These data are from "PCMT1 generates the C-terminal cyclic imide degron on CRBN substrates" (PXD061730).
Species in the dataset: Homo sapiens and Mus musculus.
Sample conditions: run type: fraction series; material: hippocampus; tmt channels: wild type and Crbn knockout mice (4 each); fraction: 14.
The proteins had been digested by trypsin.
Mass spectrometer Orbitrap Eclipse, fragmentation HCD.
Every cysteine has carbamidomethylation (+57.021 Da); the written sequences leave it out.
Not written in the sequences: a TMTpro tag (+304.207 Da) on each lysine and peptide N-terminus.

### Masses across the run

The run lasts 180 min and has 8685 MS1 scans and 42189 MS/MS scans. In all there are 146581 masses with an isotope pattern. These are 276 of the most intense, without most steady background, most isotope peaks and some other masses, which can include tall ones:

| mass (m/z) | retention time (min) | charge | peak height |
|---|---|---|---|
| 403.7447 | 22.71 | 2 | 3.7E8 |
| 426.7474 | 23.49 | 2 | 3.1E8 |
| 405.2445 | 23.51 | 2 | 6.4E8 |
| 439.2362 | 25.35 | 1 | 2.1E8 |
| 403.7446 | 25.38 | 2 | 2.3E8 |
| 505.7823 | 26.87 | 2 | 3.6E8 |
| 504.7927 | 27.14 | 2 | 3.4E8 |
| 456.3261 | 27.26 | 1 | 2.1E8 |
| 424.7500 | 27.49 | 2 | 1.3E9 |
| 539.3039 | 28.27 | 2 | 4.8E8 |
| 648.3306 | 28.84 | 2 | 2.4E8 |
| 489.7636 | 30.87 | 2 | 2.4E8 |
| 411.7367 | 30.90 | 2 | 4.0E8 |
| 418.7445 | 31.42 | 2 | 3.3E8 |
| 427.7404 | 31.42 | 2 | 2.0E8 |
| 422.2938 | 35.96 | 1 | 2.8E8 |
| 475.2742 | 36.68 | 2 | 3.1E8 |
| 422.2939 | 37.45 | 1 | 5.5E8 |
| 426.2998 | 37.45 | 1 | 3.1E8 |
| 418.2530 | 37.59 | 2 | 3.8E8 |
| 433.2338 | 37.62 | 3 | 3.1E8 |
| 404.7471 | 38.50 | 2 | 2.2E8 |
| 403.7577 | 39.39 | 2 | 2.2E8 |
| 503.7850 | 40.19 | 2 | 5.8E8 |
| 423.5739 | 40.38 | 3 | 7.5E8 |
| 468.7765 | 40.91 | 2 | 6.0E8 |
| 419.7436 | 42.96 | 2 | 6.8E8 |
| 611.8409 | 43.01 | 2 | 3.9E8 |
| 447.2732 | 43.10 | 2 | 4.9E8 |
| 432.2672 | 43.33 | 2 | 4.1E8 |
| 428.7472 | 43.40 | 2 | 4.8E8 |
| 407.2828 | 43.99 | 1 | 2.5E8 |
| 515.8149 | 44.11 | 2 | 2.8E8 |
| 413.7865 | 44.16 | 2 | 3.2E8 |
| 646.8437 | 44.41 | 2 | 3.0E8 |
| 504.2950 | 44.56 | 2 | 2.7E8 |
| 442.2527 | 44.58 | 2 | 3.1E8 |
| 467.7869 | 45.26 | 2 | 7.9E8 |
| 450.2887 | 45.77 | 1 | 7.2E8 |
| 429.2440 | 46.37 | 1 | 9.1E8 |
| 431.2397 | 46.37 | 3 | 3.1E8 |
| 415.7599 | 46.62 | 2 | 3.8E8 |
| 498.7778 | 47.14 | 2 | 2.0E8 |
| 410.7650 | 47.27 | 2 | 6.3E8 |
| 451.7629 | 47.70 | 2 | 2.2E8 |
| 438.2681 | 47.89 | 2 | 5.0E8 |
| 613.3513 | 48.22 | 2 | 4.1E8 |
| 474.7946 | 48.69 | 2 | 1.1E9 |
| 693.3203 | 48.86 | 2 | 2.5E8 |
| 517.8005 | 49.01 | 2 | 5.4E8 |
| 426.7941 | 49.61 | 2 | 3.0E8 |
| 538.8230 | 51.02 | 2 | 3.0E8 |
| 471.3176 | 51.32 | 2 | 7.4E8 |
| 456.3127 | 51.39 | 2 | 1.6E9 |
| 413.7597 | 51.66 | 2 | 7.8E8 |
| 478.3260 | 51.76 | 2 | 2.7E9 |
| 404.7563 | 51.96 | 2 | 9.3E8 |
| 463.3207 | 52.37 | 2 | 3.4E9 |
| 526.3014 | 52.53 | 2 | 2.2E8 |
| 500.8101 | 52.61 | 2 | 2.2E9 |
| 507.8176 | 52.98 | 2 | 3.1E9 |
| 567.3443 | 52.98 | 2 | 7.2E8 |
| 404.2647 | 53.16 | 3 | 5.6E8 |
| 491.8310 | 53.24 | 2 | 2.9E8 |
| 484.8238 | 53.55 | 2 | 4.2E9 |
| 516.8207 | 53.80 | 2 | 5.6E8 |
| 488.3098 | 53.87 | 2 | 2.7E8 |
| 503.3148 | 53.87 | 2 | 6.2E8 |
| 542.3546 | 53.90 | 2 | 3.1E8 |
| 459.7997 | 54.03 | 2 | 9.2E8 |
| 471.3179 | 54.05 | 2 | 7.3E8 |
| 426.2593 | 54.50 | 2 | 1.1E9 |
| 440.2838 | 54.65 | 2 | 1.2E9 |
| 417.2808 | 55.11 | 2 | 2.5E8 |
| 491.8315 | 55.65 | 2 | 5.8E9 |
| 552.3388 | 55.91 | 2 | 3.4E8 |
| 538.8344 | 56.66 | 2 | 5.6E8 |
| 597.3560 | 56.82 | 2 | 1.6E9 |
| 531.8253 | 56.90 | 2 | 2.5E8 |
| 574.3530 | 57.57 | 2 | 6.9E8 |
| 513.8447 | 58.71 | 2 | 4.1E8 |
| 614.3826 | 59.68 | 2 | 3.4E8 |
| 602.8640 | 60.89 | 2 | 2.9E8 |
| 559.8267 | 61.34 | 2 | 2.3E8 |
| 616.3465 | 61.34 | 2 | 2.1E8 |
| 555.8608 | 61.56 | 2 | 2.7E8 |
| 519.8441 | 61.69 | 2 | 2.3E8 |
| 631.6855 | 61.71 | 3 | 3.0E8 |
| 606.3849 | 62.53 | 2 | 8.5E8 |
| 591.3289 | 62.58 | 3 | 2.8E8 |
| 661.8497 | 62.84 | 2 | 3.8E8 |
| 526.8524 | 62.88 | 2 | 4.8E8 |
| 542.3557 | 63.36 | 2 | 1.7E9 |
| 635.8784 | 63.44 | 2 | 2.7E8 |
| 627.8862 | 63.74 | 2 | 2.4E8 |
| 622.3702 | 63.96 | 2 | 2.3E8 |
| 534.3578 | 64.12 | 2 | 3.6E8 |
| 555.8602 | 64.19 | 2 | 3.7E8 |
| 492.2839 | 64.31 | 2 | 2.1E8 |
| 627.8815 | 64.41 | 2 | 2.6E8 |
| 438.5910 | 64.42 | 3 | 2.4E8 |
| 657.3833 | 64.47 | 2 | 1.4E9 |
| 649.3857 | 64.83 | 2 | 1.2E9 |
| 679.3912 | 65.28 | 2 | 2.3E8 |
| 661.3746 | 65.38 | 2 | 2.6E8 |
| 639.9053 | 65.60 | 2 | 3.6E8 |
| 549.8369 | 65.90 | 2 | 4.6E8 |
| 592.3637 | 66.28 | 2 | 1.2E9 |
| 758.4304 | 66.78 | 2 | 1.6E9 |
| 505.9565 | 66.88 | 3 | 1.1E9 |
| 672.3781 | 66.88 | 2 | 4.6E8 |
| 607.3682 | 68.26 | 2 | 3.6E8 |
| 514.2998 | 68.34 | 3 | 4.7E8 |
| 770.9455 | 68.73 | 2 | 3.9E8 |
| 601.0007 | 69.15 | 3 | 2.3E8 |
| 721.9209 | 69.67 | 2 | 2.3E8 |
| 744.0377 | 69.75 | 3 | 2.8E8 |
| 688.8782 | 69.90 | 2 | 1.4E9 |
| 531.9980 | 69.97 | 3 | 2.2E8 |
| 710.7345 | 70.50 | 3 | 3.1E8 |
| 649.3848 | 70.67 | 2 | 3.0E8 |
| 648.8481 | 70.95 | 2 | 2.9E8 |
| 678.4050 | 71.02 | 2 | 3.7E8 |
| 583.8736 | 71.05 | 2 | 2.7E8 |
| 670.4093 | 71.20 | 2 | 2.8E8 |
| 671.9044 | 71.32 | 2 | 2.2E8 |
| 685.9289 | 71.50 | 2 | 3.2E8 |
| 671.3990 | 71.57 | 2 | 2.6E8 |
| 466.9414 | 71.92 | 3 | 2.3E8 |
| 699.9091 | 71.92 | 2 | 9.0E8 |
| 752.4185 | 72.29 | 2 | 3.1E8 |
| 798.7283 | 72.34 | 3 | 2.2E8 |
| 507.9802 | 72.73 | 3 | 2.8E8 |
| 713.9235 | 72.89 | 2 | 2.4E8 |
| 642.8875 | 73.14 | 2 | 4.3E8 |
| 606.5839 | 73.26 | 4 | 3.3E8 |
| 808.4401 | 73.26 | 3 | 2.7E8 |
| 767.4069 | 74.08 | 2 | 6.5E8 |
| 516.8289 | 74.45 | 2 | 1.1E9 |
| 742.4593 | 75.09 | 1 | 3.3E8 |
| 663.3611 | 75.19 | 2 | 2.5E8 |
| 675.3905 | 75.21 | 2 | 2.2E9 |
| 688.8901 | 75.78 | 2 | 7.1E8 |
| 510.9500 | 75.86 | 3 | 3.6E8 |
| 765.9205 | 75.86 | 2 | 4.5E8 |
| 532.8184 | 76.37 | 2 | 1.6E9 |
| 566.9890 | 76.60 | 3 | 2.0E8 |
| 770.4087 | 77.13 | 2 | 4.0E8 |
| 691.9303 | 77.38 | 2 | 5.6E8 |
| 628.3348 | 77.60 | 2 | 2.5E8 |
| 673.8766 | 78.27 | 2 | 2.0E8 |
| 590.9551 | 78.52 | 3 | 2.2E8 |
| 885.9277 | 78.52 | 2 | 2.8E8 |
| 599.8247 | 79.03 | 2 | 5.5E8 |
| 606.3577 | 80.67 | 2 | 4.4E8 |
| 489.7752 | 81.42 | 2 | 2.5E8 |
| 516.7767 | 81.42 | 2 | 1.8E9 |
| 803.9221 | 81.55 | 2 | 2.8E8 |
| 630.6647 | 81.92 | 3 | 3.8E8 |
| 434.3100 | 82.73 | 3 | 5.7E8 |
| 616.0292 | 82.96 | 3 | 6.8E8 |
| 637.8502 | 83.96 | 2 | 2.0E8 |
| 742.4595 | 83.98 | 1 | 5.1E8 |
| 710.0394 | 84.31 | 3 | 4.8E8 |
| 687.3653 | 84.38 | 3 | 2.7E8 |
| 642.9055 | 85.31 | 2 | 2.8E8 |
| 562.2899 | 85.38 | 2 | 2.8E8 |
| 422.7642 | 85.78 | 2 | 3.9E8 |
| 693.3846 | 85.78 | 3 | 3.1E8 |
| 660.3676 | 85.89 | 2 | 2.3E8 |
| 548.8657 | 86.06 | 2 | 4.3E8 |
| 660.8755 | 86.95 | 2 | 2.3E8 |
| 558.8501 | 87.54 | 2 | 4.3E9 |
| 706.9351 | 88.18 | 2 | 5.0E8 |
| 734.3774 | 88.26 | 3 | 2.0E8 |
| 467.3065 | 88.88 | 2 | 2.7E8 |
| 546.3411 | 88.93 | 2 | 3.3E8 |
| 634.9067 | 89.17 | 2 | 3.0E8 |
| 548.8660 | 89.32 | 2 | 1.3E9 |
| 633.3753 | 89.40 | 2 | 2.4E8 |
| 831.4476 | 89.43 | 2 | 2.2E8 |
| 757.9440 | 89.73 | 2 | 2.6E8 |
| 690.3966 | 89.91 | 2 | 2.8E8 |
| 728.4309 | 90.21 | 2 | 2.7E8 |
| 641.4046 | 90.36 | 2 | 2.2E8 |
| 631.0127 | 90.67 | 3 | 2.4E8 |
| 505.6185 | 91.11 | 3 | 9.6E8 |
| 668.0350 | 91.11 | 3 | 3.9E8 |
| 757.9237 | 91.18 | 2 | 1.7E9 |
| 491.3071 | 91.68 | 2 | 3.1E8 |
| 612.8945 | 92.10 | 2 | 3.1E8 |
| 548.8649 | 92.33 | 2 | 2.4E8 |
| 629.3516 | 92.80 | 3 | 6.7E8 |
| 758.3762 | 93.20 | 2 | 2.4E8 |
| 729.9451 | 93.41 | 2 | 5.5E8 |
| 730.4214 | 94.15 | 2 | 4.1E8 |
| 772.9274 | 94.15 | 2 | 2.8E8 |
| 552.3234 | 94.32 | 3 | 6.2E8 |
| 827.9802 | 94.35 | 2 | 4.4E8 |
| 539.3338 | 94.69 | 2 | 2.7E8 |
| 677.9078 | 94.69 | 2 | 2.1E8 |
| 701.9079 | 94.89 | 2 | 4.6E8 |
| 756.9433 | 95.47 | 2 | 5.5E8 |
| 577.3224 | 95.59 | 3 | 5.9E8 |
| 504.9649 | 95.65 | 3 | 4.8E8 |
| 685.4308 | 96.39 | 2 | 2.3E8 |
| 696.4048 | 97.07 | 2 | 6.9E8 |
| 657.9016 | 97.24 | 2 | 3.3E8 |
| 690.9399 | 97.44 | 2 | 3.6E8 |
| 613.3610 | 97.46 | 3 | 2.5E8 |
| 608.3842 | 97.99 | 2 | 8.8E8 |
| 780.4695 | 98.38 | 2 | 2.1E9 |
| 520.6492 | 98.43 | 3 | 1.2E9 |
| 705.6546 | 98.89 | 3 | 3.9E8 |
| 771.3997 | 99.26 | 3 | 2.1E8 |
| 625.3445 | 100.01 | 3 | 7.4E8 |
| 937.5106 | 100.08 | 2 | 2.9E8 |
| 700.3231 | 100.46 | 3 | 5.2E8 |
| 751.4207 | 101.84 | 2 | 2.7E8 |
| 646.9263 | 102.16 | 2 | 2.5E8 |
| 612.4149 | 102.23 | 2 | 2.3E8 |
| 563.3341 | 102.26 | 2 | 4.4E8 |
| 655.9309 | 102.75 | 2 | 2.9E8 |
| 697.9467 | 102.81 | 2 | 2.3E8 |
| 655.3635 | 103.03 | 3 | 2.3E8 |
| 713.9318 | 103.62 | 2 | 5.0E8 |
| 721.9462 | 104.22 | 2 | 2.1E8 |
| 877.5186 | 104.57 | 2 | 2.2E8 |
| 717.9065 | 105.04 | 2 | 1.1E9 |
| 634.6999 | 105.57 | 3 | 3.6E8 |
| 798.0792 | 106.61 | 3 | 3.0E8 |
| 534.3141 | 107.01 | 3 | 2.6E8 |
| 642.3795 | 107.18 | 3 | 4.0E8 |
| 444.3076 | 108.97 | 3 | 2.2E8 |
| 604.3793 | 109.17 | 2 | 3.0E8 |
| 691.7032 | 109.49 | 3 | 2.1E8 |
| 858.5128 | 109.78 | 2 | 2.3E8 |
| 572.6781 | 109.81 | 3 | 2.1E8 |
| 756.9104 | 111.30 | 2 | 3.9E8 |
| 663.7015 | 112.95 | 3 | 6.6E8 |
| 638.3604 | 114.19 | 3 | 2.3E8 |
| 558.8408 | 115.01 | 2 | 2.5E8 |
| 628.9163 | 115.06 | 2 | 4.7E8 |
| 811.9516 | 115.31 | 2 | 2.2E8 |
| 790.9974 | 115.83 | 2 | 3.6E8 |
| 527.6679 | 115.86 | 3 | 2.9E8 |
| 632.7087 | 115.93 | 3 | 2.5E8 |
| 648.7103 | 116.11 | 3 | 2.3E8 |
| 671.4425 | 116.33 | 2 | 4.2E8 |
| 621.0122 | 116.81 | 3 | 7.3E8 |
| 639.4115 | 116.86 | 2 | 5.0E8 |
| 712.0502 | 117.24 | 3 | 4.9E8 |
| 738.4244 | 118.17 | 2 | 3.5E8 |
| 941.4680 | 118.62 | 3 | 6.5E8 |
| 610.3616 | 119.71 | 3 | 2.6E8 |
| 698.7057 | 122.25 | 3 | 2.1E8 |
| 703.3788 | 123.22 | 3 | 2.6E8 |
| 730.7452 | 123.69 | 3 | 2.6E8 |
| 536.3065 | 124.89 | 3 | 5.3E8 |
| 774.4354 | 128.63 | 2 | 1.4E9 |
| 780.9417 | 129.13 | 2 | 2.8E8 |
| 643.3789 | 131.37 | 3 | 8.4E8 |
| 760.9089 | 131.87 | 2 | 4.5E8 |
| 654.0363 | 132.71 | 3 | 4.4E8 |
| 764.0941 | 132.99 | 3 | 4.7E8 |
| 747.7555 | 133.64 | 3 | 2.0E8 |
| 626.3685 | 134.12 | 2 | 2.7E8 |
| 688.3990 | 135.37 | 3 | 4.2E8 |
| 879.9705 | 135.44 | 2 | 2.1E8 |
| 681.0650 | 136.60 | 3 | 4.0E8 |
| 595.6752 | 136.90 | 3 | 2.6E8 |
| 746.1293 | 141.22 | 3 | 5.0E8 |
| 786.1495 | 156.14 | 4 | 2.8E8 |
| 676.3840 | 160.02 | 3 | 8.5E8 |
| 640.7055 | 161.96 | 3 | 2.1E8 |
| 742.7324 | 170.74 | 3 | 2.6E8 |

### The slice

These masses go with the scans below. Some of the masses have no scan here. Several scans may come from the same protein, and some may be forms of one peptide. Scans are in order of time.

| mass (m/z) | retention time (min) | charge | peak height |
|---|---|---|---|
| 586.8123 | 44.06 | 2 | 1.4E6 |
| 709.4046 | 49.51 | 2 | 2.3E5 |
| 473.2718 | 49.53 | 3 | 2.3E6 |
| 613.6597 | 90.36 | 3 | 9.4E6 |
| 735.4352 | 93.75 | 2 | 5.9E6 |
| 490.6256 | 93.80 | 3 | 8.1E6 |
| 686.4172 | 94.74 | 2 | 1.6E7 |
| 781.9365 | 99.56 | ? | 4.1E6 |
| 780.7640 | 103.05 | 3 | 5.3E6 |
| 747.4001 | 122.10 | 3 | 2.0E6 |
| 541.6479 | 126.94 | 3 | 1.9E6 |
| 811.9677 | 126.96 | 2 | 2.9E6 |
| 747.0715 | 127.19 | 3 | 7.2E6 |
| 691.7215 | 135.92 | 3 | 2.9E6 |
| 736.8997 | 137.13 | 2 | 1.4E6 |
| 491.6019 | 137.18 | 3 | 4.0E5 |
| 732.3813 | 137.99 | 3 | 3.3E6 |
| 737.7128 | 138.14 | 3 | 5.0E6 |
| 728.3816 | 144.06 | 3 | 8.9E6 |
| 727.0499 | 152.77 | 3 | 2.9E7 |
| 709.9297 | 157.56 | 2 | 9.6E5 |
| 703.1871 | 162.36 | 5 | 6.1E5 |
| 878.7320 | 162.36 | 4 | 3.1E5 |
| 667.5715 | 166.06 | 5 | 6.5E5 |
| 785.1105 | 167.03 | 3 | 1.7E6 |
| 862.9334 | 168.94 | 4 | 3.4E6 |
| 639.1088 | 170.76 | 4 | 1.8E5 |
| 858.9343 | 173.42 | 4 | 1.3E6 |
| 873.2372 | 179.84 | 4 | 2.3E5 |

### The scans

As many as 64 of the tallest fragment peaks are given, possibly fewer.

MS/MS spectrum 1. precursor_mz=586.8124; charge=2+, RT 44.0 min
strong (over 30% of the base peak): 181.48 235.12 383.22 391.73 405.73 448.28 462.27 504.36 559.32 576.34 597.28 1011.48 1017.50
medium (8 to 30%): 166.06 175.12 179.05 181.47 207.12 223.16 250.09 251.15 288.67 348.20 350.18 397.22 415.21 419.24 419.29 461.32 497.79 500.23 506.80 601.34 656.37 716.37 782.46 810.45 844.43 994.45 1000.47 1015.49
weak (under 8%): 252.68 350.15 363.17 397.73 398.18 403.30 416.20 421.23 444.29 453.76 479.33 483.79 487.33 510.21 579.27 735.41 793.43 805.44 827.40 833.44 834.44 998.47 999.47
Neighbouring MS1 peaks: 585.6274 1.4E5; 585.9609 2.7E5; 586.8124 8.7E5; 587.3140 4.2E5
Best candidate: RDPHLAC (99%)
Matched peaks: 179.05 y1 | 250.09 y2 | 348.20 internal-PHL | 350.15 internal-DPH | 363.17 y3 | 397.22 b4-17^2 | 405.73 b4^2 | 419.24 internal-PHLA | 453.76 b5-17^2 | 461.32 b1 | 462.27 b5^2 | 497.79 b6^2 | 500.23 y4 | 559.32 b2-17 | 576.34 b2 | 597.28 y5 | 656.37 b3-17 | 782.46 a4 | 793.43 b4-17 | 810.45 b4

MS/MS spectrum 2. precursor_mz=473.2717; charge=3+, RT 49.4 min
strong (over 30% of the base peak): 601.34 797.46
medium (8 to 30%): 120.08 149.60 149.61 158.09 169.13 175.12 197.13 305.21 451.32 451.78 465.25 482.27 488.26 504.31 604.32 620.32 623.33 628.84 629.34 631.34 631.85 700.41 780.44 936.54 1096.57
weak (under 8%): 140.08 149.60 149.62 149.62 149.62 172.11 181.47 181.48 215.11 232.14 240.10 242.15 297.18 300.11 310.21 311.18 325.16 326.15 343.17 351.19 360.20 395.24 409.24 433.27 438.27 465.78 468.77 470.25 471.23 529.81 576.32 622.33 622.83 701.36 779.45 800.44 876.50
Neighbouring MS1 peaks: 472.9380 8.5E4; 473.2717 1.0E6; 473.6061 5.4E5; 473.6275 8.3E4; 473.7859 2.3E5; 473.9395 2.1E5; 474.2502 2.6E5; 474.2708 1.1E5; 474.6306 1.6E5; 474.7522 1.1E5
Best candidate: CRPVLQQGR (99%)
Matched peaks: 158.09 y1-17 | 169.13 internal-PV-28 | 175.12 y1 | 197.13 internal-PV | 215.11 y2-17 | 232.14 y2 | 242.15 internal-LQ | 305.21 tag ion | 310.21 internal-PVL | 311.18 b2^2 | 343.17 y3-17 | 351.19 b3-17^2 | 360.20 y3 | 409.24 b4^2 | 438.27 internal-PVLQ | 465.25 b1 | 465.78 b5^2 | 468.77 y8-17^2 | 470.25 y4-18 | 471.23 y4-17 | 488.26 y4 | 529.81 b6^2 | 601.34 y5 | 604.32 b2-17 | 700.41 y6 | 780.44 y7-17 | 797.46 y7 | 800.44 b4-17 | 936.54 y8-17

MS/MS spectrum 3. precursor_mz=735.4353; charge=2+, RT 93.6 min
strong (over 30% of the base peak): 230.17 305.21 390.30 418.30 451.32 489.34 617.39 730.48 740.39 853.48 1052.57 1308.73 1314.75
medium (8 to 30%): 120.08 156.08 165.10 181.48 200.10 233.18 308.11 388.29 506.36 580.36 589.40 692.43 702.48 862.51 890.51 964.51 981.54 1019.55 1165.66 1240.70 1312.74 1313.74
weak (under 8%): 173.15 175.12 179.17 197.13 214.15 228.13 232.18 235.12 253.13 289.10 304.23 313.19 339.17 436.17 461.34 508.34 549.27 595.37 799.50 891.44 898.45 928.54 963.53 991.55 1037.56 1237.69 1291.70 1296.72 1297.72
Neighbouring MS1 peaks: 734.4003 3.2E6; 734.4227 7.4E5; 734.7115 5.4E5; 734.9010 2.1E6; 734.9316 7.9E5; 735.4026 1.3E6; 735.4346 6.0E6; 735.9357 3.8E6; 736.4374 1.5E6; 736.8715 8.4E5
Best candidate: IAQLCEK (99%)
Matched peaks: 200.10 internal-AQ | 305.21 tag ion | 313.19 internal-AQL | 390.30 a1 | 418.30 b1 | 451.32 y1 | 461.34 a2 | 489.34 b2 | 580.36 y2 | 589.40 a3 | 617.39 b3 | 702.48 a4 | 730.48 b4 | 740.39 y3 | 853.48 y4 | 862.51 a5 | 890.51 b5 | 963.53 y5-18 | 964.51 y5-17 | 981.54 y5 | 991.55 a6 | 1019.55 b6 | 1052.57 y6

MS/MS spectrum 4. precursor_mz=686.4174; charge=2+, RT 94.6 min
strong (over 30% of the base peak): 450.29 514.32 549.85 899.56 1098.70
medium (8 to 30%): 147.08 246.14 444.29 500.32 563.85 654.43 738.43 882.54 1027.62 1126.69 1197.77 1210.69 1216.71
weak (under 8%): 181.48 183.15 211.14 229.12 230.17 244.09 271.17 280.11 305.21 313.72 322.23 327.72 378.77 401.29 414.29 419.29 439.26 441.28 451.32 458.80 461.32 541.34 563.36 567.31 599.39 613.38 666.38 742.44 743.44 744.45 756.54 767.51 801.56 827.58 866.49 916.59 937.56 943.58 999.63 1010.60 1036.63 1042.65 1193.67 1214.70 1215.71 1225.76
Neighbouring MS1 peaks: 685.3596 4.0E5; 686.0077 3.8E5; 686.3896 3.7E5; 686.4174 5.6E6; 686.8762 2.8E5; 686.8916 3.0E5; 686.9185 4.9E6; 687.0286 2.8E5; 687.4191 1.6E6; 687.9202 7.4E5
Best candidate: RPLIDQVVQ (98%)
Matched peaks: 147.08 y1 | 183.15 internal-PL-28 | 211.14 internal-PL | 229.12 y2-17 | 244.09 internal-DQ | 246.14 y2 | 305.21 tag ion | 439.26 internal-PLID | 441.28 b5-18^2 | 450.29 b5^2 | 461.32 b1 | 514.32 b6^2 | 541.34 b2-17 | 563.85 b7^2 | 567.31 internal-PLIDQ | 613.38 b8^2 | 654.43 b3-17 | 666.38 internal-PLIDQV | 767.51 b4-17 | 882.54 b5-17 | 899.56 b5 | 999.63 a6 | 1010.60 b6-17 | 1027.62 b6 | 1098.70 a7 | 1126.69 b7 | 1197.77 a8 | 1225.76 b8

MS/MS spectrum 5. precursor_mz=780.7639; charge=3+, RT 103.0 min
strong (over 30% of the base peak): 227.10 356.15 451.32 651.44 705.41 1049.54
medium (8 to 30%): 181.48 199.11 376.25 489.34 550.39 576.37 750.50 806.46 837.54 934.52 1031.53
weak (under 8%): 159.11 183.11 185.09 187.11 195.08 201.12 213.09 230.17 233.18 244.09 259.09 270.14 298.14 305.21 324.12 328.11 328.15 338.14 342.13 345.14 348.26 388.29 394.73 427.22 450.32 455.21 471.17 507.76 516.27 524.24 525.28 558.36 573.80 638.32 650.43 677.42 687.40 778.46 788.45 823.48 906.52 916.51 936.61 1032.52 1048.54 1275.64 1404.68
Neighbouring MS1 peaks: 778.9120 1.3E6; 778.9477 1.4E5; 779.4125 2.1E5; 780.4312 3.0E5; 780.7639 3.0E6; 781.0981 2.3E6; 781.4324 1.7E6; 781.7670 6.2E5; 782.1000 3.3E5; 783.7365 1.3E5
Best candidate: ALSETQDPEEVSVTVK (99%)
Matched peaks: 159.11 internal-VS-28 | 183.11 internal-LS-18 | 185.09 internal-DP-28 | 187.11 internal-VS | 199.11 internal-PE-28 | 201.12 internal-LS | 213.09 internal-DP | 227.10 internal-PE | 244.09 internal-QD | 259.09 internal-EE | 305.21 tag ion | 324.12 internal-DPE-18 | 338.14 internal-PEE-18 | 342.13 internal-DPE | 345.14 internal-TQD | 348.26 a1 | 356.15 internal-PEE | 376.25 b1 | 451.32 y1 | 455.21 internal-PEEV | 471.17 internal-DPEE | 489.34 b2 | 550.39 y2 | 558.36 b3-18 | 576.37 b3 | 651.44 y3 | 677.42 a4 | 687.40 b4-18 | 705.41 b4 | 750.50 y4 | 778.46 a5 | 788.45 b5-18 | 806.46 b5 | 837.54 y5 | 906.52 a6 | 916.51 b6-18 | 934.52 b6 | 936.61 y6 | 1031.53 b7-18 | 1032.52 b7-17 | 1049.54 b7 | 1275.64 b9 | 1404.68 b10

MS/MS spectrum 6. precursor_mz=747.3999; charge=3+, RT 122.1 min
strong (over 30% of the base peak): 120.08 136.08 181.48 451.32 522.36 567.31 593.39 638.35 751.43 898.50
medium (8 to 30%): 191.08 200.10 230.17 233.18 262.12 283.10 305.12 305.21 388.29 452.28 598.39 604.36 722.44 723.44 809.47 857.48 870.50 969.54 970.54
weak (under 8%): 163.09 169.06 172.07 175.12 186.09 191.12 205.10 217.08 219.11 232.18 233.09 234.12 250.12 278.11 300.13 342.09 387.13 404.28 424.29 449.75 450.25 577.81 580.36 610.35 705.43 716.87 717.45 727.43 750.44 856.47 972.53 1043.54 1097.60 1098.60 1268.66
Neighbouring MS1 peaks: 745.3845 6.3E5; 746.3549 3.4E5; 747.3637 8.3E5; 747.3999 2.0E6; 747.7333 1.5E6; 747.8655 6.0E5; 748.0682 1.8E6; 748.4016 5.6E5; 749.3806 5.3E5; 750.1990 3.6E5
Best candidate: FN[+0.9840]ALFAQGNYSEAAK (99%)
Matched peaks: 120.08 imm F | 136.08 imm Y | 172.07 internal-GN | 186.09 internal-QG | 191.12 internal-FA-28 | 200.10 internal-AQ | 217.08 internal-SE | 219.11 internal-FA | 250.12 internal-NY-28 | 278.11 internal-NY | 300.13 internal-QGN | 305.21 tag ion | 424.29 a1 | 451.32 y1 | 452.28 b1 | 522.36 y2 | 567.31 b2 | 593.39 y3 | 610.35 a3 | 638.35 b3 | 722.44 y4 | 723.44 a4 | 751.43 b4 | 809.47 y5 | 870.50 a5 | 898.50 b5 | 969.54 b6 | 970.54 b6+i | 972.53 y6 | 1097.60 b7 | 1098.60 b7+i | 1268.66 b9

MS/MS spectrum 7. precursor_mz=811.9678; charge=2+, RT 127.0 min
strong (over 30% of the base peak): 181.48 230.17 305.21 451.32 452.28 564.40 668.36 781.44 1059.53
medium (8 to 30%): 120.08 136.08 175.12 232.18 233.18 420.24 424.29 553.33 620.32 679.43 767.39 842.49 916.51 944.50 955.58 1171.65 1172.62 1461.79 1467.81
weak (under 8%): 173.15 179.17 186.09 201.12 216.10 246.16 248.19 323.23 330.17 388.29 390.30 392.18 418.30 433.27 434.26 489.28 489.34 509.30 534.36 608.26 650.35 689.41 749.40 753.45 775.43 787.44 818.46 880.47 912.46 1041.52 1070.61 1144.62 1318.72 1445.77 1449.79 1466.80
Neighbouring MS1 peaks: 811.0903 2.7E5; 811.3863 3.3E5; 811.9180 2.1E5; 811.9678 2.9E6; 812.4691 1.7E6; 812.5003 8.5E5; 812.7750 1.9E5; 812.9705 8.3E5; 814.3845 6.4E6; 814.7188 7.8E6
Best candidate: FTDLYDIK (99%)
Matched peaks: 120.08 imm F | 136.08 imm Y | 305.21 tag ion | 330.17 internal-TDL | 392.18 internal-DLY | 424.29 a1 | 451.32 y1 | 452.28 b1 | 553.33 b2 | 564.40 y2 | 650.35 b3-18 | 668.36 b3 | 679.43 y3 | 753.45 a4 | 781.44 b4 | 842.49 y4 | 916.51 a5 | 944.50 b5 | 955.58 y5 | 1041.52 b6-18 | 1059.53 b6 | 1070.61 y6 | 1144.62 a7 | 1171.65 y7 | 1172.62 b7

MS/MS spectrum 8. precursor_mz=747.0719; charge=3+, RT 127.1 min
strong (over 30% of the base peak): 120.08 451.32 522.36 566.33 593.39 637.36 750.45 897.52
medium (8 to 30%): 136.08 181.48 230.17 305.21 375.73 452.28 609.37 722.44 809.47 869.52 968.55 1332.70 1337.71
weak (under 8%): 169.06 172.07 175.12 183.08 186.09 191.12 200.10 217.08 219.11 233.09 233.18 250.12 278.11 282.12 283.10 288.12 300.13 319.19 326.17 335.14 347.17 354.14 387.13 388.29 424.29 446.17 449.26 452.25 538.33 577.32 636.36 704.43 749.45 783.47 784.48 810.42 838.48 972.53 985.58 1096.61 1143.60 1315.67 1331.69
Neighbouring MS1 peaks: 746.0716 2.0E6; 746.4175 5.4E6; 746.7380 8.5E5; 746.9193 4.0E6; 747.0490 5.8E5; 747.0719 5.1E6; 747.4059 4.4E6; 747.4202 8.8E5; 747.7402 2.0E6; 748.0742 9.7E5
Compared with scan 6, this peptide measures about 0.98 Da lighter. The peaks in common include that scan's b1, y1, y2, y3, y4, y5 and y6. Moved by the same mass: that scan's b2 to 566.33, b3 to 637.36, b4 to 750.45, b5 to 897.52, b6 to 968.55.
Best candidate: FNALFAQGNYSEAAK (99%)
Matched peaks: 120.08 imm F | 136.08 imm Y | 172.07 internal-GN | 186.09 internal-NA | 191.12 internal-FA-28 | 200.10 internal-AQ | 217.08 internal-SE | 219.11 internal-FA | 250.12 internal-NY-28 | 278.11 internal-NY | 288.12 internal-SEA | 300.13 internal-QGN | 305.21 tag ion | 335.14 internal-GNY | 347.17 internal-FAQ | 424.29 a1 | 451.32 y1 | 452.28 b1 | 522.36 y2 | 538.33 a2 | 566.33 b2 | 593.39 y3 | 609.37 a3 | 637.36 b3 | 704.43 y4-18 | 722.44 y4 | 750.45 b4 | 809.47 y5 | 869.52 a5 | 897.52 b5 | 968.55 b6 | 972.53 y6 | 1096.61 b7 | 1143.60 y8

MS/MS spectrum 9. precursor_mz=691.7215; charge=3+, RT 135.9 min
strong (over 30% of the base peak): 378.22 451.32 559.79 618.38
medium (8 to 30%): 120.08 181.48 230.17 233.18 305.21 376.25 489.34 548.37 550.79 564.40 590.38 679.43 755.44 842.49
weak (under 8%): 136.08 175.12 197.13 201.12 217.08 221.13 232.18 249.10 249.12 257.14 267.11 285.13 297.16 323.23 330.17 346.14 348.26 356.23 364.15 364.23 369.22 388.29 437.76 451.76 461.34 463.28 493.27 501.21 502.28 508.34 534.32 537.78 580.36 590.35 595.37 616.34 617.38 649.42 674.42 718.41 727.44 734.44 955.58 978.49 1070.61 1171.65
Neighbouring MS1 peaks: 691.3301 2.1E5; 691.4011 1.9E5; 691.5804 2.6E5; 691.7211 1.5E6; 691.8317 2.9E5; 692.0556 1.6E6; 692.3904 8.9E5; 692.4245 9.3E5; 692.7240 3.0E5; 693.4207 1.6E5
Relative to scan 7, the neutral mass is about 450.22 Da heavier. Recurring here: that scan's y1, y2, y3, y4, y5, y6 and y7.
Best candidate: ALEHFTDLYDIK (99%)
Matched peaks: 120.08 imm F | 136.08 imm Y | 217.08 internal-TD | 221.13 internal-FT-28 | 249.10 internal-EH-18 | 249.12 internal-FT | 257.14 internal-HF-28 | 267.11 internal-EH | 285.13 internal-HF | 305.21 tag ion | 330.17 internal-TDL | 346.14 internal-FTD-18 | 348.26 a1 | 364.15 internal-FTD | 369.22 b4-18^2 | 376.25 b1 | 378.22 b4^2 | 451.32 y1 | 451.76 b5^2 | 461.34 a2 | 489.34 b2 | 493.27 b6-18^2 | 501.21 internal-HFTD | 502.28 b6^2 | 550.79 b7-18^2 | 559.79 b7^2 | 564.40 y2 | 590.38 a3 | 616.34 b8^2 | 618.38 b3 | 679.43 y3 | 727.44 a4 | 755.44 b4 | 842.49 y4 | 955.58 y5 | 1070.61 y6 | 1171.65 y7

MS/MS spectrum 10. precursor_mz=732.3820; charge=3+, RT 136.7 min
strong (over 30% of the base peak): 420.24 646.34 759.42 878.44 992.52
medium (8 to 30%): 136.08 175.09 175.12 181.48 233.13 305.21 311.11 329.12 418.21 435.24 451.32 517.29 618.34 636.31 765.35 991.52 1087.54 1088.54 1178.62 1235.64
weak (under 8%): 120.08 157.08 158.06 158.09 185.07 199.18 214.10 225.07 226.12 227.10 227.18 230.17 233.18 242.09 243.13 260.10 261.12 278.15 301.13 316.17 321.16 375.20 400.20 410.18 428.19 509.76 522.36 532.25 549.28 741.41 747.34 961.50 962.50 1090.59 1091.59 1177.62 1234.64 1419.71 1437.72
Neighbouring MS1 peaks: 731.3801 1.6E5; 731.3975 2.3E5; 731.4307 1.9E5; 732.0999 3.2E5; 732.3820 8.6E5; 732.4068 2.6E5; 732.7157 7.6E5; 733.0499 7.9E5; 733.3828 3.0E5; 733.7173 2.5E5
Best candidate: DPELW[+15.9949]GSVLLESNPYR (90%)
Matched peaks: 136.08 imm Y | 158.09 y1-17 | 175.12 y1 | 199.18 internal-LL-28 | 227.10 internal-PE | 227.18 internal-LL | 233.13 internal-PY-28 | 243.13 internal-EL | 260.10 internal-W[+15.9949]G | 261.12 internal-PY | 305.21 tag ion | 316.17 internal-LW[+15.9949] | 321.16 y2-17 | 418.21 y3-17 | 420.24 b1 | 435.24 y3 | 517.29 b2 | 532.25 y4-17 | 549.28 y4 | 618.34 a3 | 636.31 y5 | 646.34 b3 | 741.41 b4-18 | 747.34 y6-18 | 759.42 b4 | 765.35 y6 | 878.44 y7 | 961.50 b5 | 962.50 b5+i | 991.52 y8 | 992.52 y8+i | 1087.54 b7-18 | 1088.54 b7-18+i | 1090.59 y9 | 1091.59 y9+i | 1177.62 y10 | 1234.64 y11

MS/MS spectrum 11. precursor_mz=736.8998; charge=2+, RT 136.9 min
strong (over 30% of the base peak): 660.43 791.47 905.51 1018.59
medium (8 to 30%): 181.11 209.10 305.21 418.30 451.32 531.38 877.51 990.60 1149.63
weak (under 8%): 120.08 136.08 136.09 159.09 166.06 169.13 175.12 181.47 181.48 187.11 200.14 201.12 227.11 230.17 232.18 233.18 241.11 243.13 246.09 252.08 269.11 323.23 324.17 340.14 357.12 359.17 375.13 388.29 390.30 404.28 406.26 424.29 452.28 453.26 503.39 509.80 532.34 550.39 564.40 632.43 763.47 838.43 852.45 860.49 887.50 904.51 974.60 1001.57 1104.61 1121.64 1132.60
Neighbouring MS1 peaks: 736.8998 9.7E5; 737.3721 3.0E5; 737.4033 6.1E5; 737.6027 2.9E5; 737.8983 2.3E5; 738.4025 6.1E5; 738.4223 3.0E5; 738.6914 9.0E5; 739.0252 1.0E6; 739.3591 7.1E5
Best candidate: LLEMNLMHAP (99%)
Matched peaks: 181.11 internal-HA-28 | 187.11 y2 | 209.10 internal-HA | 241.11 internal-MH-28 | 243.13 internal-LE | 246.09 internal-MN | 269.11 internal-MH | 305.21 tag ion | 324.17 y3 | 340.14 internal-MHA | 357.12 internal-EMN-18 | 359.17 internal-MNL | 375.13 internal-EMN | 390.30 a1 | 418.30 b1 | 503.39 a2 | 531.38 b2 | 632.43 a3 | 660.43 b3 | 763.47 a4 | 791.47 b4 | 877.51 a5 | 887.50 b5-18 | 905.51 b5 | 990.60 a6 | 1001.57 b6-17 | 1018.59 b6 | 1121.64 a7 | 1132.60 b7-17 | 1149.63 b7

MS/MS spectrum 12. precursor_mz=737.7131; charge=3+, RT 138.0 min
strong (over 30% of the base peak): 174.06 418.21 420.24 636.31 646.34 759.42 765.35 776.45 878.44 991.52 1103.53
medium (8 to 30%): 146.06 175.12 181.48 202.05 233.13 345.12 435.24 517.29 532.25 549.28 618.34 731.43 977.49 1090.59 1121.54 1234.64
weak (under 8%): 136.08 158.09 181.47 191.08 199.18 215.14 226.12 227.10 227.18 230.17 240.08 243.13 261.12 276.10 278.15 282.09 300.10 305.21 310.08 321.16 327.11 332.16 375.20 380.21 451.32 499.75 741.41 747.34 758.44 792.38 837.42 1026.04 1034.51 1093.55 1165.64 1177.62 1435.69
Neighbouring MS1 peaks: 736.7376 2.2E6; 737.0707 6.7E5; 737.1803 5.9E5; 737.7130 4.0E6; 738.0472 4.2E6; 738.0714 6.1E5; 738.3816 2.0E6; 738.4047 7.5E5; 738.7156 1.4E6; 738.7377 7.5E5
Relative to scan 10, this peptide measures about 15.99 Da heavier. Recurring here: scan 10's y4, y5, y6, y7, y8, y9, y10 and y11. Moved by the same mass: that scan's b5 to 977.49.
Best candidate: DPELW[+31.9898]GSVLLESNPYR (90%)
Matched peaks: 136.08 imm Y | 158.09 y1-17 | 175.12 y1 | 199.18 internal-LL-28 | 215.14 internal-EL-28 | 227.10 internal-PE | 227.18 internal-LL | 233.13 internal-PY-28 | 243.13 internal-EL | 261.12 internal-PY | 276.10 internal-W[+31.9898]G | 305.21 tag ion | 321.16 y2-17 | 332.16 internal-LW[+31.9898] | 418.21 y3-17 | 420.24 b1 | 435.24 y3 | 517.29 b2 | 532.25 y4-17 | 549.28 y4 | 618.34 a3 | 636.31 y5 | 646.34 b3 | 731.43 a4 | 741.41 b4-18 | 747.34 y6-18 | 759.42 b4 | 765.35 y6 | 878.44 y7 | 977.49 b5 | 991.52 y8 | 1034.51 b6 | 1090.59 y9 | 1093.55 a7 | 1103.53 b7-18 | 1121.54 b7 | 1177.62 y10 | 1234.64 y11 | 1435.69 y12-17

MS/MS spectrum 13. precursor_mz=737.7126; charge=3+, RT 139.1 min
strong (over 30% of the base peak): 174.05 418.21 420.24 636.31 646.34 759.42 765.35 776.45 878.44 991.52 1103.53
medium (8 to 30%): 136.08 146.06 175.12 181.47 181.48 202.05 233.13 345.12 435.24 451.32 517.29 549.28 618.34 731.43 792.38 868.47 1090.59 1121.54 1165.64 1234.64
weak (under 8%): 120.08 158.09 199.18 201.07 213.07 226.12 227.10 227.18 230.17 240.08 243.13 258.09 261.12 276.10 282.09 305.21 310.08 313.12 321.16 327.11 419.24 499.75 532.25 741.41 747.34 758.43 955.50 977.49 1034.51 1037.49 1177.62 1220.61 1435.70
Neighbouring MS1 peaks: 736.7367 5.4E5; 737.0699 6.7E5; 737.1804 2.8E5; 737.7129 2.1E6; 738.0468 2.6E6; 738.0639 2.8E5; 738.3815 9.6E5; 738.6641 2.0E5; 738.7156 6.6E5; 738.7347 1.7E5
Same precursor as scan 12. Recurring here: scan 12's y4, y5, y6, y7, y8, y9, y10 and y11.
Best candidate: DPELW[+31.9898]GSVLLESNPYR (90%)
Matched peaks: 136.08 imm Y | 158.09 y1-17 | 175.12 y1 | 199.18 internal-LL-28 | 227.10 internal-PE | 227.18 internal-LL | 233.13 internal-PY-28 | 243.13 internal-EL | 261.12 internal-PY | 276.10 internal-W[+31.9898]G | 305.21 tag ion | 321.16 y2-17 | 418.21 y3-17 | 420.24 b1 | 435.24 y3 | 517.29 b2 | 532.25 y4-17 | 549.28 y4 | 618.34 a3 | 636.31 y5 | 646.34 b3 | 731.43 a4 | 741.41 b4-18 | 747.34 y6-18 | 759.42 b4 | 765.35 y6 | 878.44 y7 | 977.49 b5 | 991.52 y8 | 1034.51 b6 | 1090.59 y9 | 1103.53 b7-18 | 1121.54 b7 | 1177.62 y10 | 1220.61 b8 | 1234.64 y11 | 1435.70 y12-17

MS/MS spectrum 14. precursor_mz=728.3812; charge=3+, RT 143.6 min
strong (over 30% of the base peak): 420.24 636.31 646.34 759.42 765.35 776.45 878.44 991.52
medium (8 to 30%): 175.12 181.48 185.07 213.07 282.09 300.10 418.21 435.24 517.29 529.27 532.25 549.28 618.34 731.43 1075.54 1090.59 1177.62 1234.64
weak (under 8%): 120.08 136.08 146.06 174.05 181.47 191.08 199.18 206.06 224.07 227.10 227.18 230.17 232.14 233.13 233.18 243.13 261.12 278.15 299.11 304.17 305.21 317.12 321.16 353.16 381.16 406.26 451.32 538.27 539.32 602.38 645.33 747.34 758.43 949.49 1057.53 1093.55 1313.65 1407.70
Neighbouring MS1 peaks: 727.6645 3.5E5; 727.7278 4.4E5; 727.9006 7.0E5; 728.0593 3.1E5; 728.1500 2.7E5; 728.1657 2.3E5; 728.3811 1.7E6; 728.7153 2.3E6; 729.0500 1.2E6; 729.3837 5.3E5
Against scan 10, this peptide measures about 12.00 Da lighter. Shared peaks include scan 10's y4, y5, y6, y7, y8, y9, y10 and y11. Moved by the same mass: that scan's b5 to 949.49.
Best candidate: DPELW[+3.9949]GSVLLESNPYR (90%)
Matched peaks: 136.08 imm Y | 175.12 y1 | 199.18 internal-LL-28 | 227.10 internal-PE | 227.18 internal-LL | 233.13 internal-PY-28 | 243.13 internal-EL | 261.12 internal-PY | 304.17 internal-LW[+3.9949] | 305.21 tag ion | 321.16 y2-17 | 418.21 y3-17 | 420.24 b1 | 435.24 y3 | 517.29 b2 | 532.25 y4-17 | 549.28 y4 | 618.34 a3 | 636.31 y5 | 646.34 b3 | 731.43 a4 | 747.34 y6-18 | 759.42 b4 | 765.35 y6 | 878.44 y7 | 949.49 b5 | 991.52 y8 | 1075.54 b7-18 | 1090.59 y9 | 1093.55 b7 | 1177.62 y10 | 1234.64 y11 | 1407.70 y12-17

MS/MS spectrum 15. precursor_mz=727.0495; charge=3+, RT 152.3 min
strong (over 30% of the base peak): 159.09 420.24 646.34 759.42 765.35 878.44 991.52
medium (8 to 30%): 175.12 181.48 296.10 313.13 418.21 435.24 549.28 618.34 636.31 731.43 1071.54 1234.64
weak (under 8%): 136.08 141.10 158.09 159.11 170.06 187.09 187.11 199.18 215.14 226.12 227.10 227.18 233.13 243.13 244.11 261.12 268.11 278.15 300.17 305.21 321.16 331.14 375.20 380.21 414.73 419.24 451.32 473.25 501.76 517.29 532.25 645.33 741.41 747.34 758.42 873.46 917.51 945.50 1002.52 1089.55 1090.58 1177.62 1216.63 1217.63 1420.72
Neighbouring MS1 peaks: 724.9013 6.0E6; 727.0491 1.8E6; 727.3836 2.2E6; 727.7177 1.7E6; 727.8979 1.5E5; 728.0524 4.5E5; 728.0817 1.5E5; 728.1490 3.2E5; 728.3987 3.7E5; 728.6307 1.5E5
Relative to scan 14, this peptide measures about 4.00 Da lighter. Recurring here: scan 14's y4, y5, y6, y7, y8, y9, y10 and y11. Moved by the same mass: that scan's b5 to 945.50, b7 to 1089.55.
Best candidate: DPELWGSVLLESNPYR (99%)
Matched peaks: 136.08 imm Y | 158.09 y1-17 | 159.09 imm W | 159.11 internal-SV-28 | 175.12 y1 | 187.11 internal-SV | 199.18 internal-LL-28 | 215.14 internal-EL-28 | 227.10 internal-PE | 227.18 internal-LL | 233.13 internal-PY-28 | 243.13 internal-EL | 244.11 internal-WG | 261.12 internal-PY | 300.17 internal-LW | 305.21 tag ion | 313.13 internal-WGS-18 | 321.16 y2-17 | 331.14 internal-WGS | 418.21 y3-17 | 420.24 b1 | 435.24 y3 | 517.29 b2 | 532.25 y4-17 | 549.28 y4 | 618.34 a3 | 636.31 y5 | 646.34 b3 | 731.43 a4 | 741.41 b4-18 | 747.34 y6-18 | 759.42 b4 | 765.35 y6 | 878.44 y7 | 917.51 a5 | 945.50 b5 | 991.52 y8 | 1002.52 b6 | 1071.54 b7-18 | 1089.55 b7 | 1090.58 y9 | 1177.62 y10 | 1216.63 y11-18 | 1217.63 y11-18+i | 1234.64 y11 | 1420.72 y12

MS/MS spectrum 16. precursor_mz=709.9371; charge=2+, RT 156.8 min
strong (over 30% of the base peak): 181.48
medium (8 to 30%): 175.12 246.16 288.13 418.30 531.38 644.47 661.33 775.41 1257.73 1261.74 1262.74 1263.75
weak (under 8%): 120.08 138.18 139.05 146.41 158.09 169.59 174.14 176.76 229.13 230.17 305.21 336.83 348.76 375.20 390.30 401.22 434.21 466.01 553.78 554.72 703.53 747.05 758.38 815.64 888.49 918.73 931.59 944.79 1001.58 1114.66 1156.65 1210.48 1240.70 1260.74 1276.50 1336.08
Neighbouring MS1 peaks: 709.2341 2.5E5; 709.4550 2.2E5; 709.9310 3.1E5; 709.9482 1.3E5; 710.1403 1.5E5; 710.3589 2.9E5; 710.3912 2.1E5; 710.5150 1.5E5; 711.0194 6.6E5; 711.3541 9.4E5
Best candidate: LLLPW[+3.9949]LEAR (90%)
Matched peaks: 158.09 y1-17 | 175.12 y1 | 229.13 y2-17 | 246.16 y2 | 305.21 tag ion | 375.20 y3 | 390.30 a1 | 401.22 internal-LPW[+3.9949] | 418.30 b1 | 531.38 b2 | 644.47 b3 | 661.33 y5-17 | 758.38 y6-17 | 775.41 y6 | 888.49 y7 | 931.59 b5 | 1001.58 y8

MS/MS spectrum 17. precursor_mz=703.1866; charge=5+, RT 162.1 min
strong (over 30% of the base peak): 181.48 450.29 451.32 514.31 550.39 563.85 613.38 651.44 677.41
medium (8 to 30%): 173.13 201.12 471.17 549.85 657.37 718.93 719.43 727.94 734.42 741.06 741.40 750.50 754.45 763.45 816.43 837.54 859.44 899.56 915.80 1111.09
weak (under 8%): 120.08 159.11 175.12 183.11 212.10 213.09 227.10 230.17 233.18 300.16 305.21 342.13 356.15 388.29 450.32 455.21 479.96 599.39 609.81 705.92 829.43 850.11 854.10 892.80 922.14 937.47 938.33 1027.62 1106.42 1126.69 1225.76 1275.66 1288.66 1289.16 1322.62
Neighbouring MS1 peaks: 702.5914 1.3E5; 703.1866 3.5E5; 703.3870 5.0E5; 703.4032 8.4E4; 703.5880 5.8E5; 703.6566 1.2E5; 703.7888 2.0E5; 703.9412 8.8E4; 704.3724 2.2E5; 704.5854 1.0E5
Against scan 5, this peptide measures about 1171.63 Da heavier. Recurring here: scan 5's y1, y2, y3, y4 and y5.
Best candidate: RPLIDQVVQTALSETQDPEEVSVTVK with a sodium ion in place of a proton (+21.982 Da); the site is not settled (90%)
Matched peaks: 173.13 internal-LS-28 | 183.11 internal-LS-18 | 201.12 internal-LS | 213.09 internal-DP | 305.21 tag ion | 450.29 b5^2 | 451.32 y1 | 514.31 b6^2 | 550.39 y2 | 563.85 b7^2 | 613.38 b8^2 | 651.44 y3 | 657.37 y9^2 | 677.41 b9^2 | 718.93 b10-18^2 | 719.43 b10-18^2+i | 727.94 b10^2 | 750.50 y4 | 754.45 b11-18^2 | 763.45 b11^2 | 829.43 y12^2 | 837.54 y5 | 899.56 b5 | 937.47 y14^2 | 1027.62 b6 | 1126.69 b7 | 1225.76 b8 | 1288.66 b20^2 | 1289.16 b20^2+i

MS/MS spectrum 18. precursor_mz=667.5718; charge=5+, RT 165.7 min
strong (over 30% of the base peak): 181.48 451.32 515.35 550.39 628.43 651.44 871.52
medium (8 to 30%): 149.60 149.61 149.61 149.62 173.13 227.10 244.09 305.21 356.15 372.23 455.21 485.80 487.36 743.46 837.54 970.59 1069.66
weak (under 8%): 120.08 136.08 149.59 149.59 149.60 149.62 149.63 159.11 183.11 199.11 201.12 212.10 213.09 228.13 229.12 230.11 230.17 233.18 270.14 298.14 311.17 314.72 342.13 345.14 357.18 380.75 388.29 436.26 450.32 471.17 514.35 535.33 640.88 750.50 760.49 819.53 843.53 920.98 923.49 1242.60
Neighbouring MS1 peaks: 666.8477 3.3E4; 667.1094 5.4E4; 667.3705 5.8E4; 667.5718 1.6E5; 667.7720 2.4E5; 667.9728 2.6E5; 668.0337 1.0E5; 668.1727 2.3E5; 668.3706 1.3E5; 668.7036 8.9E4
Relative to scan 5, the neutral mass is about 993.55 Da heavier. Shared peaks include scan 5's y1, y2, y3, y4 and y5.
Best candidate: PLIDQVVQTALSETQDPEEVSVTVK (90%)
Matched peaks: 173.13 internal-LS-28 | 183.11 internal-LS-18 | 199.11 internal-PE-28 | 201.12 internal-LS | 212.10 internal-QT-18 | 213.09 internal-DP | 227.10 internal-PE | 228.13 internal-QV | 229.12 internal-ID | 230.11 internal-QT | 244.09 internal-DQ | 305.21 tag ion | 342.13 internal-DPE | 345.14 internal-TQD | 356.15 internal-PEE | 357.18 internal-IDQ | 451.32 y1 | 455.21 internal-PEEV | 471.17 internal-DPEE | 487.36 a2 | 515.35 b2 | 550.39 y2 | 628.43 b3 | 651.44 y3 | 743.46 b4 | 750.50 y4 | 819.53 y5-18 | 837.54 y5 | 843.53 a5 | 871.52 b5 | 970.59 b6 | 1069.66 b7

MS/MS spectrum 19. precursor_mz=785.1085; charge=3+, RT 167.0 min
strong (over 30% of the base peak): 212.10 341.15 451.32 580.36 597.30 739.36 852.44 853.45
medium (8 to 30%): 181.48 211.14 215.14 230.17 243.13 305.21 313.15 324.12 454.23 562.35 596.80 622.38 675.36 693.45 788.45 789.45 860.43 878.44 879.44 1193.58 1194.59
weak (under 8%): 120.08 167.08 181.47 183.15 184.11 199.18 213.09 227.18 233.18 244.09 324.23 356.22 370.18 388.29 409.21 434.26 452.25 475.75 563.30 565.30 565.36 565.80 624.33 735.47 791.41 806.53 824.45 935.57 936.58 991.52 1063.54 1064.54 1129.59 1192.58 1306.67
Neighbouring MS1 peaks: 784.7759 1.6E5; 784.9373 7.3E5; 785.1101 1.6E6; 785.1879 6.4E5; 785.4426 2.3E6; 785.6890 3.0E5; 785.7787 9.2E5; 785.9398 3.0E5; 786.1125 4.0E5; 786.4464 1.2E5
Best candidate: M[+15.9949]TADLPNELIELLEK (99%)
Matched peaks: 305.21 tag ion | 341.15 internal-PNE | 356.22 internal-ELI | 451.32 y1 | 452.25 b1 | 454.23 internal-LPNE | 562.35 y2-18 | 580.36 y2 | 624.33 b3 | 675.36 b4-64 | 693.45 y3 | 739.36 b4 | 788.45 b5-64 | 789.45 b5-64+i | 806.53 y4 | 824.45 a5 | 852.44 b5 | 853.45 b5+i | 935.57 y5 | 1063.54 b7 | 1064.54 b7+i | 1192.58 b8

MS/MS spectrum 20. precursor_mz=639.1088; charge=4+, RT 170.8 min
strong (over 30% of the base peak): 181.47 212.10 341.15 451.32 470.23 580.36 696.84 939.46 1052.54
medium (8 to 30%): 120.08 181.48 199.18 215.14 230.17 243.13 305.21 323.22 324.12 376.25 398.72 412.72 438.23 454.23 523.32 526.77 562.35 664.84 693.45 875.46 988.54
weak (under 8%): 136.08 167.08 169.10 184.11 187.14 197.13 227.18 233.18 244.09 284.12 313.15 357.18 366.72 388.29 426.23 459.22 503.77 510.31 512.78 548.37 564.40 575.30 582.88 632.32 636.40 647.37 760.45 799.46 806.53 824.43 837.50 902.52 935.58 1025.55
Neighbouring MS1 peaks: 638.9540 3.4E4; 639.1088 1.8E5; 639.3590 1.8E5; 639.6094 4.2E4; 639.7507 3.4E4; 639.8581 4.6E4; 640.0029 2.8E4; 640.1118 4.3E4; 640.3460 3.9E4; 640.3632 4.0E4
Relative to scan 19, this peptide measures about 200.10 Da heavier. Shared peaks include that scan's y1, y2, y3, y4 and y5. Shifted by that mass: that scan's b3 to 824.43 (b5 here), b4 to 939.46 (b6 here), b5 to 1052.54 (b7 here).
Best candidate: AFM[+15.9949]T[-18.0106]ADLPNELIELLEK (80%) or AFM[+15.9949]TAD[-18.0106]LPNELIELLEK (10%)
Same sequence; the site is what is uncertain.
Matched peaks, assuming the first: 120.08 imm F | 305.21 tag ion | 341.15 internal-PNE | 357.18 internal-NEL | 376.25 b1 | 451.32 y1 | 454.23 internal-LPNE | 523.32 b2 | 562.35 y2-18 | 580.36 y2 | 693.45 y3 | 806.53 y4 | 824.43 b5 | 875.46 b6-64 | 935.58 y5 | 939.46 b6 | 988.54 b7-64 | 1052.54 b7

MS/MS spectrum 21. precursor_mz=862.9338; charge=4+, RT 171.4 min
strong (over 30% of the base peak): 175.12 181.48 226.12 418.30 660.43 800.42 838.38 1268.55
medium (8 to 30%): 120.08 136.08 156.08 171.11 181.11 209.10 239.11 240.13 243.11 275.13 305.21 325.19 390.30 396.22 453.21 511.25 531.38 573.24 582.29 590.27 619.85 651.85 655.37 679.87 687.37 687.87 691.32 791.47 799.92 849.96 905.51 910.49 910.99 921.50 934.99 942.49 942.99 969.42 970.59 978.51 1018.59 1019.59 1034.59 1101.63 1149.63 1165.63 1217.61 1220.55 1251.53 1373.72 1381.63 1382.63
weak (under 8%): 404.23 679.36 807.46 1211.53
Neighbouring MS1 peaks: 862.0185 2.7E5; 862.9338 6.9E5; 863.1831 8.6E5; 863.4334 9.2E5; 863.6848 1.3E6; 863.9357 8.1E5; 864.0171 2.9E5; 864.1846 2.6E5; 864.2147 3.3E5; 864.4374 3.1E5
Relative to scan 11, the neutral mass is about 1975.92 Da heavier. The peaks in common include scan 11's b1, b2 and b3.
Best candidate: LLEM[+15.9949]NLMHAPQVADAILGNQMFTHYDR (75%) or LLEMNLM[+15.9949]HAPQVADAILGNQMFTHYDR (25%)
Same sequence; the site is what is uncertain.
Matched peaks, assuming the first: 120.08 imm F | 136.08 imm Y | 171.11 internal-VA | 175.12 y1 | 181.11 internal-HA-28 | 209.10 internal-HA | 226.12 internal-PQ | 239.11 internal-TH | 243.11 internal-NQ | 305.21 tag ion | 325.19 internal-PQV | 390.30 a1 | 396.22 internal-APQV | 418.30 b1 | 453.21 y3 | 511.25 internal-PQVAD | 531.38 b2 | 573.24 y4-17 | 582.29 internal-PQVADA | 590.27 y4 | 651.85 b8^2 | 660.43 b3 | 687.37 b9^2 | 687.87 b9^2+i | 691.32 y5 | 799.92 b11^2 | 800.42 b11^2+i | 807.46 b4 | 838.38 y6 | 921.50 b5 | 942.49 b14^2 | 942.99 b14^2+i | 969.42 y7 | 970.59 b6-64 | 1034.59 b6 | 1101.63 b7-64 | 1165.63 b7 | 1211.53 y9 | 1251.53 y10-17 | 1268.55 y10 | 1373.72 b9 | 1381.63 y11 | 1382.63 y11+i

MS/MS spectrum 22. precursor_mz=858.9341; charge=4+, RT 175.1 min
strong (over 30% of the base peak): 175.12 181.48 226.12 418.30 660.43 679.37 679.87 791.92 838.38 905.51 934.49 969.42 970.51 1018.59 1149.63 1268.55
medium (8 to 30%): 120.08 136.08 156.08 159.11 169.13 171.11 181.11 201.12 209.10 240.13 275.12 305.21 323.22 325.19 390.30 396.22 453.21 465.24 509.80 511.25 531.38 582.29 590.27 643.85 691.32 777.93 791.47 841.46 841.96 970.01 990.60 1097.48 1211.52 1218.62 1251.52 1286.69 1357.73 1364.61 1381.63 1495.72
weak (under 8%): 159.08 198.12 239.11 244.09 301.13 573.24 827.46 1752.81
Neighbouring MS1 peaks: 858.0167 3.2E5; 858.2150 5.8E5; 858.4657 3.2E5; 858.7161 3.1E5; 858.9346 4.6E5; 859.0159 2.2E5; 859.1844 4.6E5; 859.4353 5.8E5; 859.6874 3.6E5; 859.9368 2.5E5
Against scan 11, this peptide measures about 1959.92 Da heavier. The peaks in common include scan 11's b1, b2, b3, b4, b5, b6 and b7.
Best candidate: LLEMNLMHAPQVADAILGNQMFTHYDR (99%)
Matched peaks: 120.08 imm F | 136.08 imm Y | 171.11 internal-VA | 175.12 y1 | 181.11 internal-HA-28 | 198.12 internal-PQ-28 | 209.10 internal-HA | 226.12 internal-PQ | 239.11 internal-TH | 301.13 internal-HY | 305.21 tag ion | 325.19 internal-PQV | 390.30 a1 | 396.22 internal-APQV | 418.30 b1 | 453.21 y3 | 511.25 internal-PQVAD | 531.38 b2 | 573.24 y4-17 | 582.29 internal-PQVADA | 590.27 y4 | 643.85 b8^2 | 660.43 b3 | 679.37 b9^2 | 679.87 b9^2+i | 691.32 y5 | 791.47 b4 | 791.92 b11^2 | 838.38 y6 | 841.46 b12^2 | 841.96 b12^2+i | 905.51 b5 | 934.49 b14^2 | 969.42 y7 | 970.01 b15^2 | 970.51 b15^2+i | 990.60 a6 | 1018.59 b6 | 1097.48 y8 | 1149.63 b7 | 1211.52 y9 | 1251.52 y10-17 | 1268.55 y10 | 1286.69 b8 | 1357.73 b9 | 1364.61 y11-17 | 1381.63 y11

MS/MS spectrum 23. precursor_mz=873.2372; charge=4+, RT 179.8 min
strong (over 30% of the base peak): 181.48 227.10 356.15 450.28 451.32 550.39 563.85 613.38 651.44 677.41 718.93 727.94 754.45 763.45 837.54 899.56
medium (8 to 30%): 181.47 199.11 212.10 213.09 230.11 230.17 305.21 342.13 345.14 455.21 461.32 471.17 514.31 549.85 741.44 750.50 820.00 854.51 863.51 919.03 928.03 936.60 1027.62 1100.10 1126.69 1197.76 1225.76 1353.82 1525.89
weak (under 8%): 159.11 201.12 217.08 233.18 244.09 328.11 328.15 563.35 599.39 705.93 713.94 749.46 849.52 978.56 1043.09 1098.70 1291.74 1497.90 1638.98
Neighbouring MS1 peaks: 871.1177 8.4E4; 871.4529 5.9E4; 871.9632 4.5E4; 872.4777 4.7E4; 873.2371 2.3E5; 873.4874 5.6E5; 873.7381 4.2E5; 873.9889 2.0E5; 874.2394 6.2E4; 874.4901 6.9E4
Relative to scan 17, this peptide measures about 21.98 Da lighter. The peaks in common include scan 17's b9^2, b10^2, b11^2, y1, y2, y3, y4 and y5.
Best candidate: RPLIDQVVQTALSETQDPEEVSVTVK (99%)
Matched peaks: 199.11 internal-PE-28 | 201.12 internal-LS | 212.10 internal-QT-18 | 213.09 internal-DP | 217.08 internal-SE | 227.10 internal-PE | 230.11 internal-QT | 244.09 internal-DQ | 305.21 tag ion | 342.13 internal-DPE | 345.14 internal-TQD | 356.15 internal-PEE | 450.28 b5^2 | 451.32 y1 | 455.21 internal-PEEV | 461.32 b1 | 471.17 internal-DPEE | 514.31 b6^2 | 550.39 y2 | 563.85 b7^2 | 613.38 b8^2 | 651.44 y3 | 677.41 b9^2 | 718.93 b10-18^2 | 727.94 b10^2 | 750.50 y4 | 754.45 b11-18^2 | 763.45 b11^2 | 820.00 b12^2 | 837.54 y5 | 854.51 b13-18^2 | 863.51 b13^2 | 899.56 b5 | 919.03 b14-18^2 | 928.03 b14^2 | 936.60 y6 | 978.56 b15^2 | 1027.62 b6 | 1098.70 a7 | 1100.10 b17^2 | 1126.69 b7 | 1197.76 a8 | 1225.76 b8 | 1291.74 y9 | 1353.82 b9 | 1497.90 a11 | 1525.89 b11 | 1638.98 b12

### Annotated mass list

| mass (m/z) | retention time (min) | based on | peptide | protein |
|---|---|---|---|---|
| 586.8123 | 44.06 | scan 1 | RDPHLAC | Cltc (or a close relative) |
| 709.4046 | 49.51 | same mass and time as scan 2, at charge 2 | CRPVLQQGR | Cltc |
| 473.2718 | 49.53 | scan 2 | CRPVLQQGR | Cltc |
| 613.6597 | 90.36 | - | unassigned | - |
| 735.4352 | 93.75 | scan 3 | IAQLCEK | Cltc (or a close relative) |
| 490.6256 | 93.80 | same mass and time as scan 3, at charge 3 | IAQLCEK | Cltc (or a close relative) |
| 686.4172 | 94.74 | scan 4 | RPLIDQVVQ | Cltc |
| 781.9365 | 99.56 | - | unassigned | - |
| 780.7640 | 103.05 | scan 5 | ALSETQDPEEVSVTVK | Cltc |
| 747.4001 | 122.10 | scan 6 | FN[+0.9840]ALFAQGNYSEAAK | Cltc |
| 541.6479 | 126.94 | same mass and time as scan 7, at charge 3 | FTDLYDIK | Cltc |
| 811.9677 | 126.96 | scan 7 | FTDLYDIK | Cltc |
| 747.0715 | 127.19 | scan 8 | FNALFAQGNYSEAAK | Cltc |
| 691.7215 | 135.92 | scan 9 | ALEHFTDLYDIK | Cltc |
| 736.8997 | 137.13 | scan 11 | LLEMNLMHAP | Cltc |
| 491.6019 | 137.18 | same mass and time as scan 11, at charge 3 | LLEMNLMHAP | Cltc |
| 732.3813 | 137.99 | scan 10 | DPELW[+15.9949]GSVLLESNPYR | Cltc |
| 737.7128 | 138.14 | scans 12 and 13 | DPELW[+31.9898]GSVLLESNPYR | Cltc |
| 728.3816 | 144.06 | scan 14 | DPELW[+3.9949]GSVLLESNPYR | Cltc |
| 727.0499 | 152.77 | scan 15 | DPELWGSVLLESNPYR | Cltc |
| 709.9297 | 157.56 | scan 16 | LLLPW[+3.9949]LEAR | Cltc |
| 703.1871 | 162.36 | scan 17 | RPLIDQVVQTALSETQDPEEVSVTVK, carrying a sodium ion in place of a proton (+21.982 Da) at an undetermined site | Cltc |
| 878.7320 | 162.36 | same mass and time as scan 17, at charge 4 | RPLIDQVVQTALSETQDPEEVSVTVK and a sodium ion in place of a proton (+21.982 Da), position not fixed by the fragments | Cltc |
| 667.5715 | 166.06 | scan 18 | PLIDQVVQTALSETQDPEEVSVTVK | Cltc |
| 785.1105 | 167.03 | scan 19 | M[+15.9949]TADLPNELIELLEK | Cltc (or a close relative) |
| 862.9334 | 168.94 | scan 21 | LLEM[+15.9949]NLMHAPQVADAILGNQMFTHYDR (site uncertain) | Cltc |
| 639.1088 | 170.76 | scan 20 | AFM[+15.9949]T[-18.0106]ADLPNELIELLEK (site uncertain) | Cltc (or a close relative) |
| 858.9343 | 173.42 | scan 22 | LLEMNLMHAPQVADAILGNQMFTHYDR | Cltc |
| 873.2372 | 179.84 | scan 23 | RPLIDQVVQTALSETQDPEEVSVTVK | Cltc |

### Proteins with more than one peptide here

- Scans 1, 2, 3, 4, 5, 6, 7, 8, 9, 10, 11, 12, 13, 14, 15, 16, 17, 18, 19, 20, 21, 22 and 23: 16 peptides of Clathrin heavy chain 1 (Cltc, Q68FD5). These scans cover residues 368-382, 436-444, 584-610, 613-619, 626-637, 857-865, 912-918 and 952-1010 of its 1675 residues. 4 of the peptides could also come from a close relative.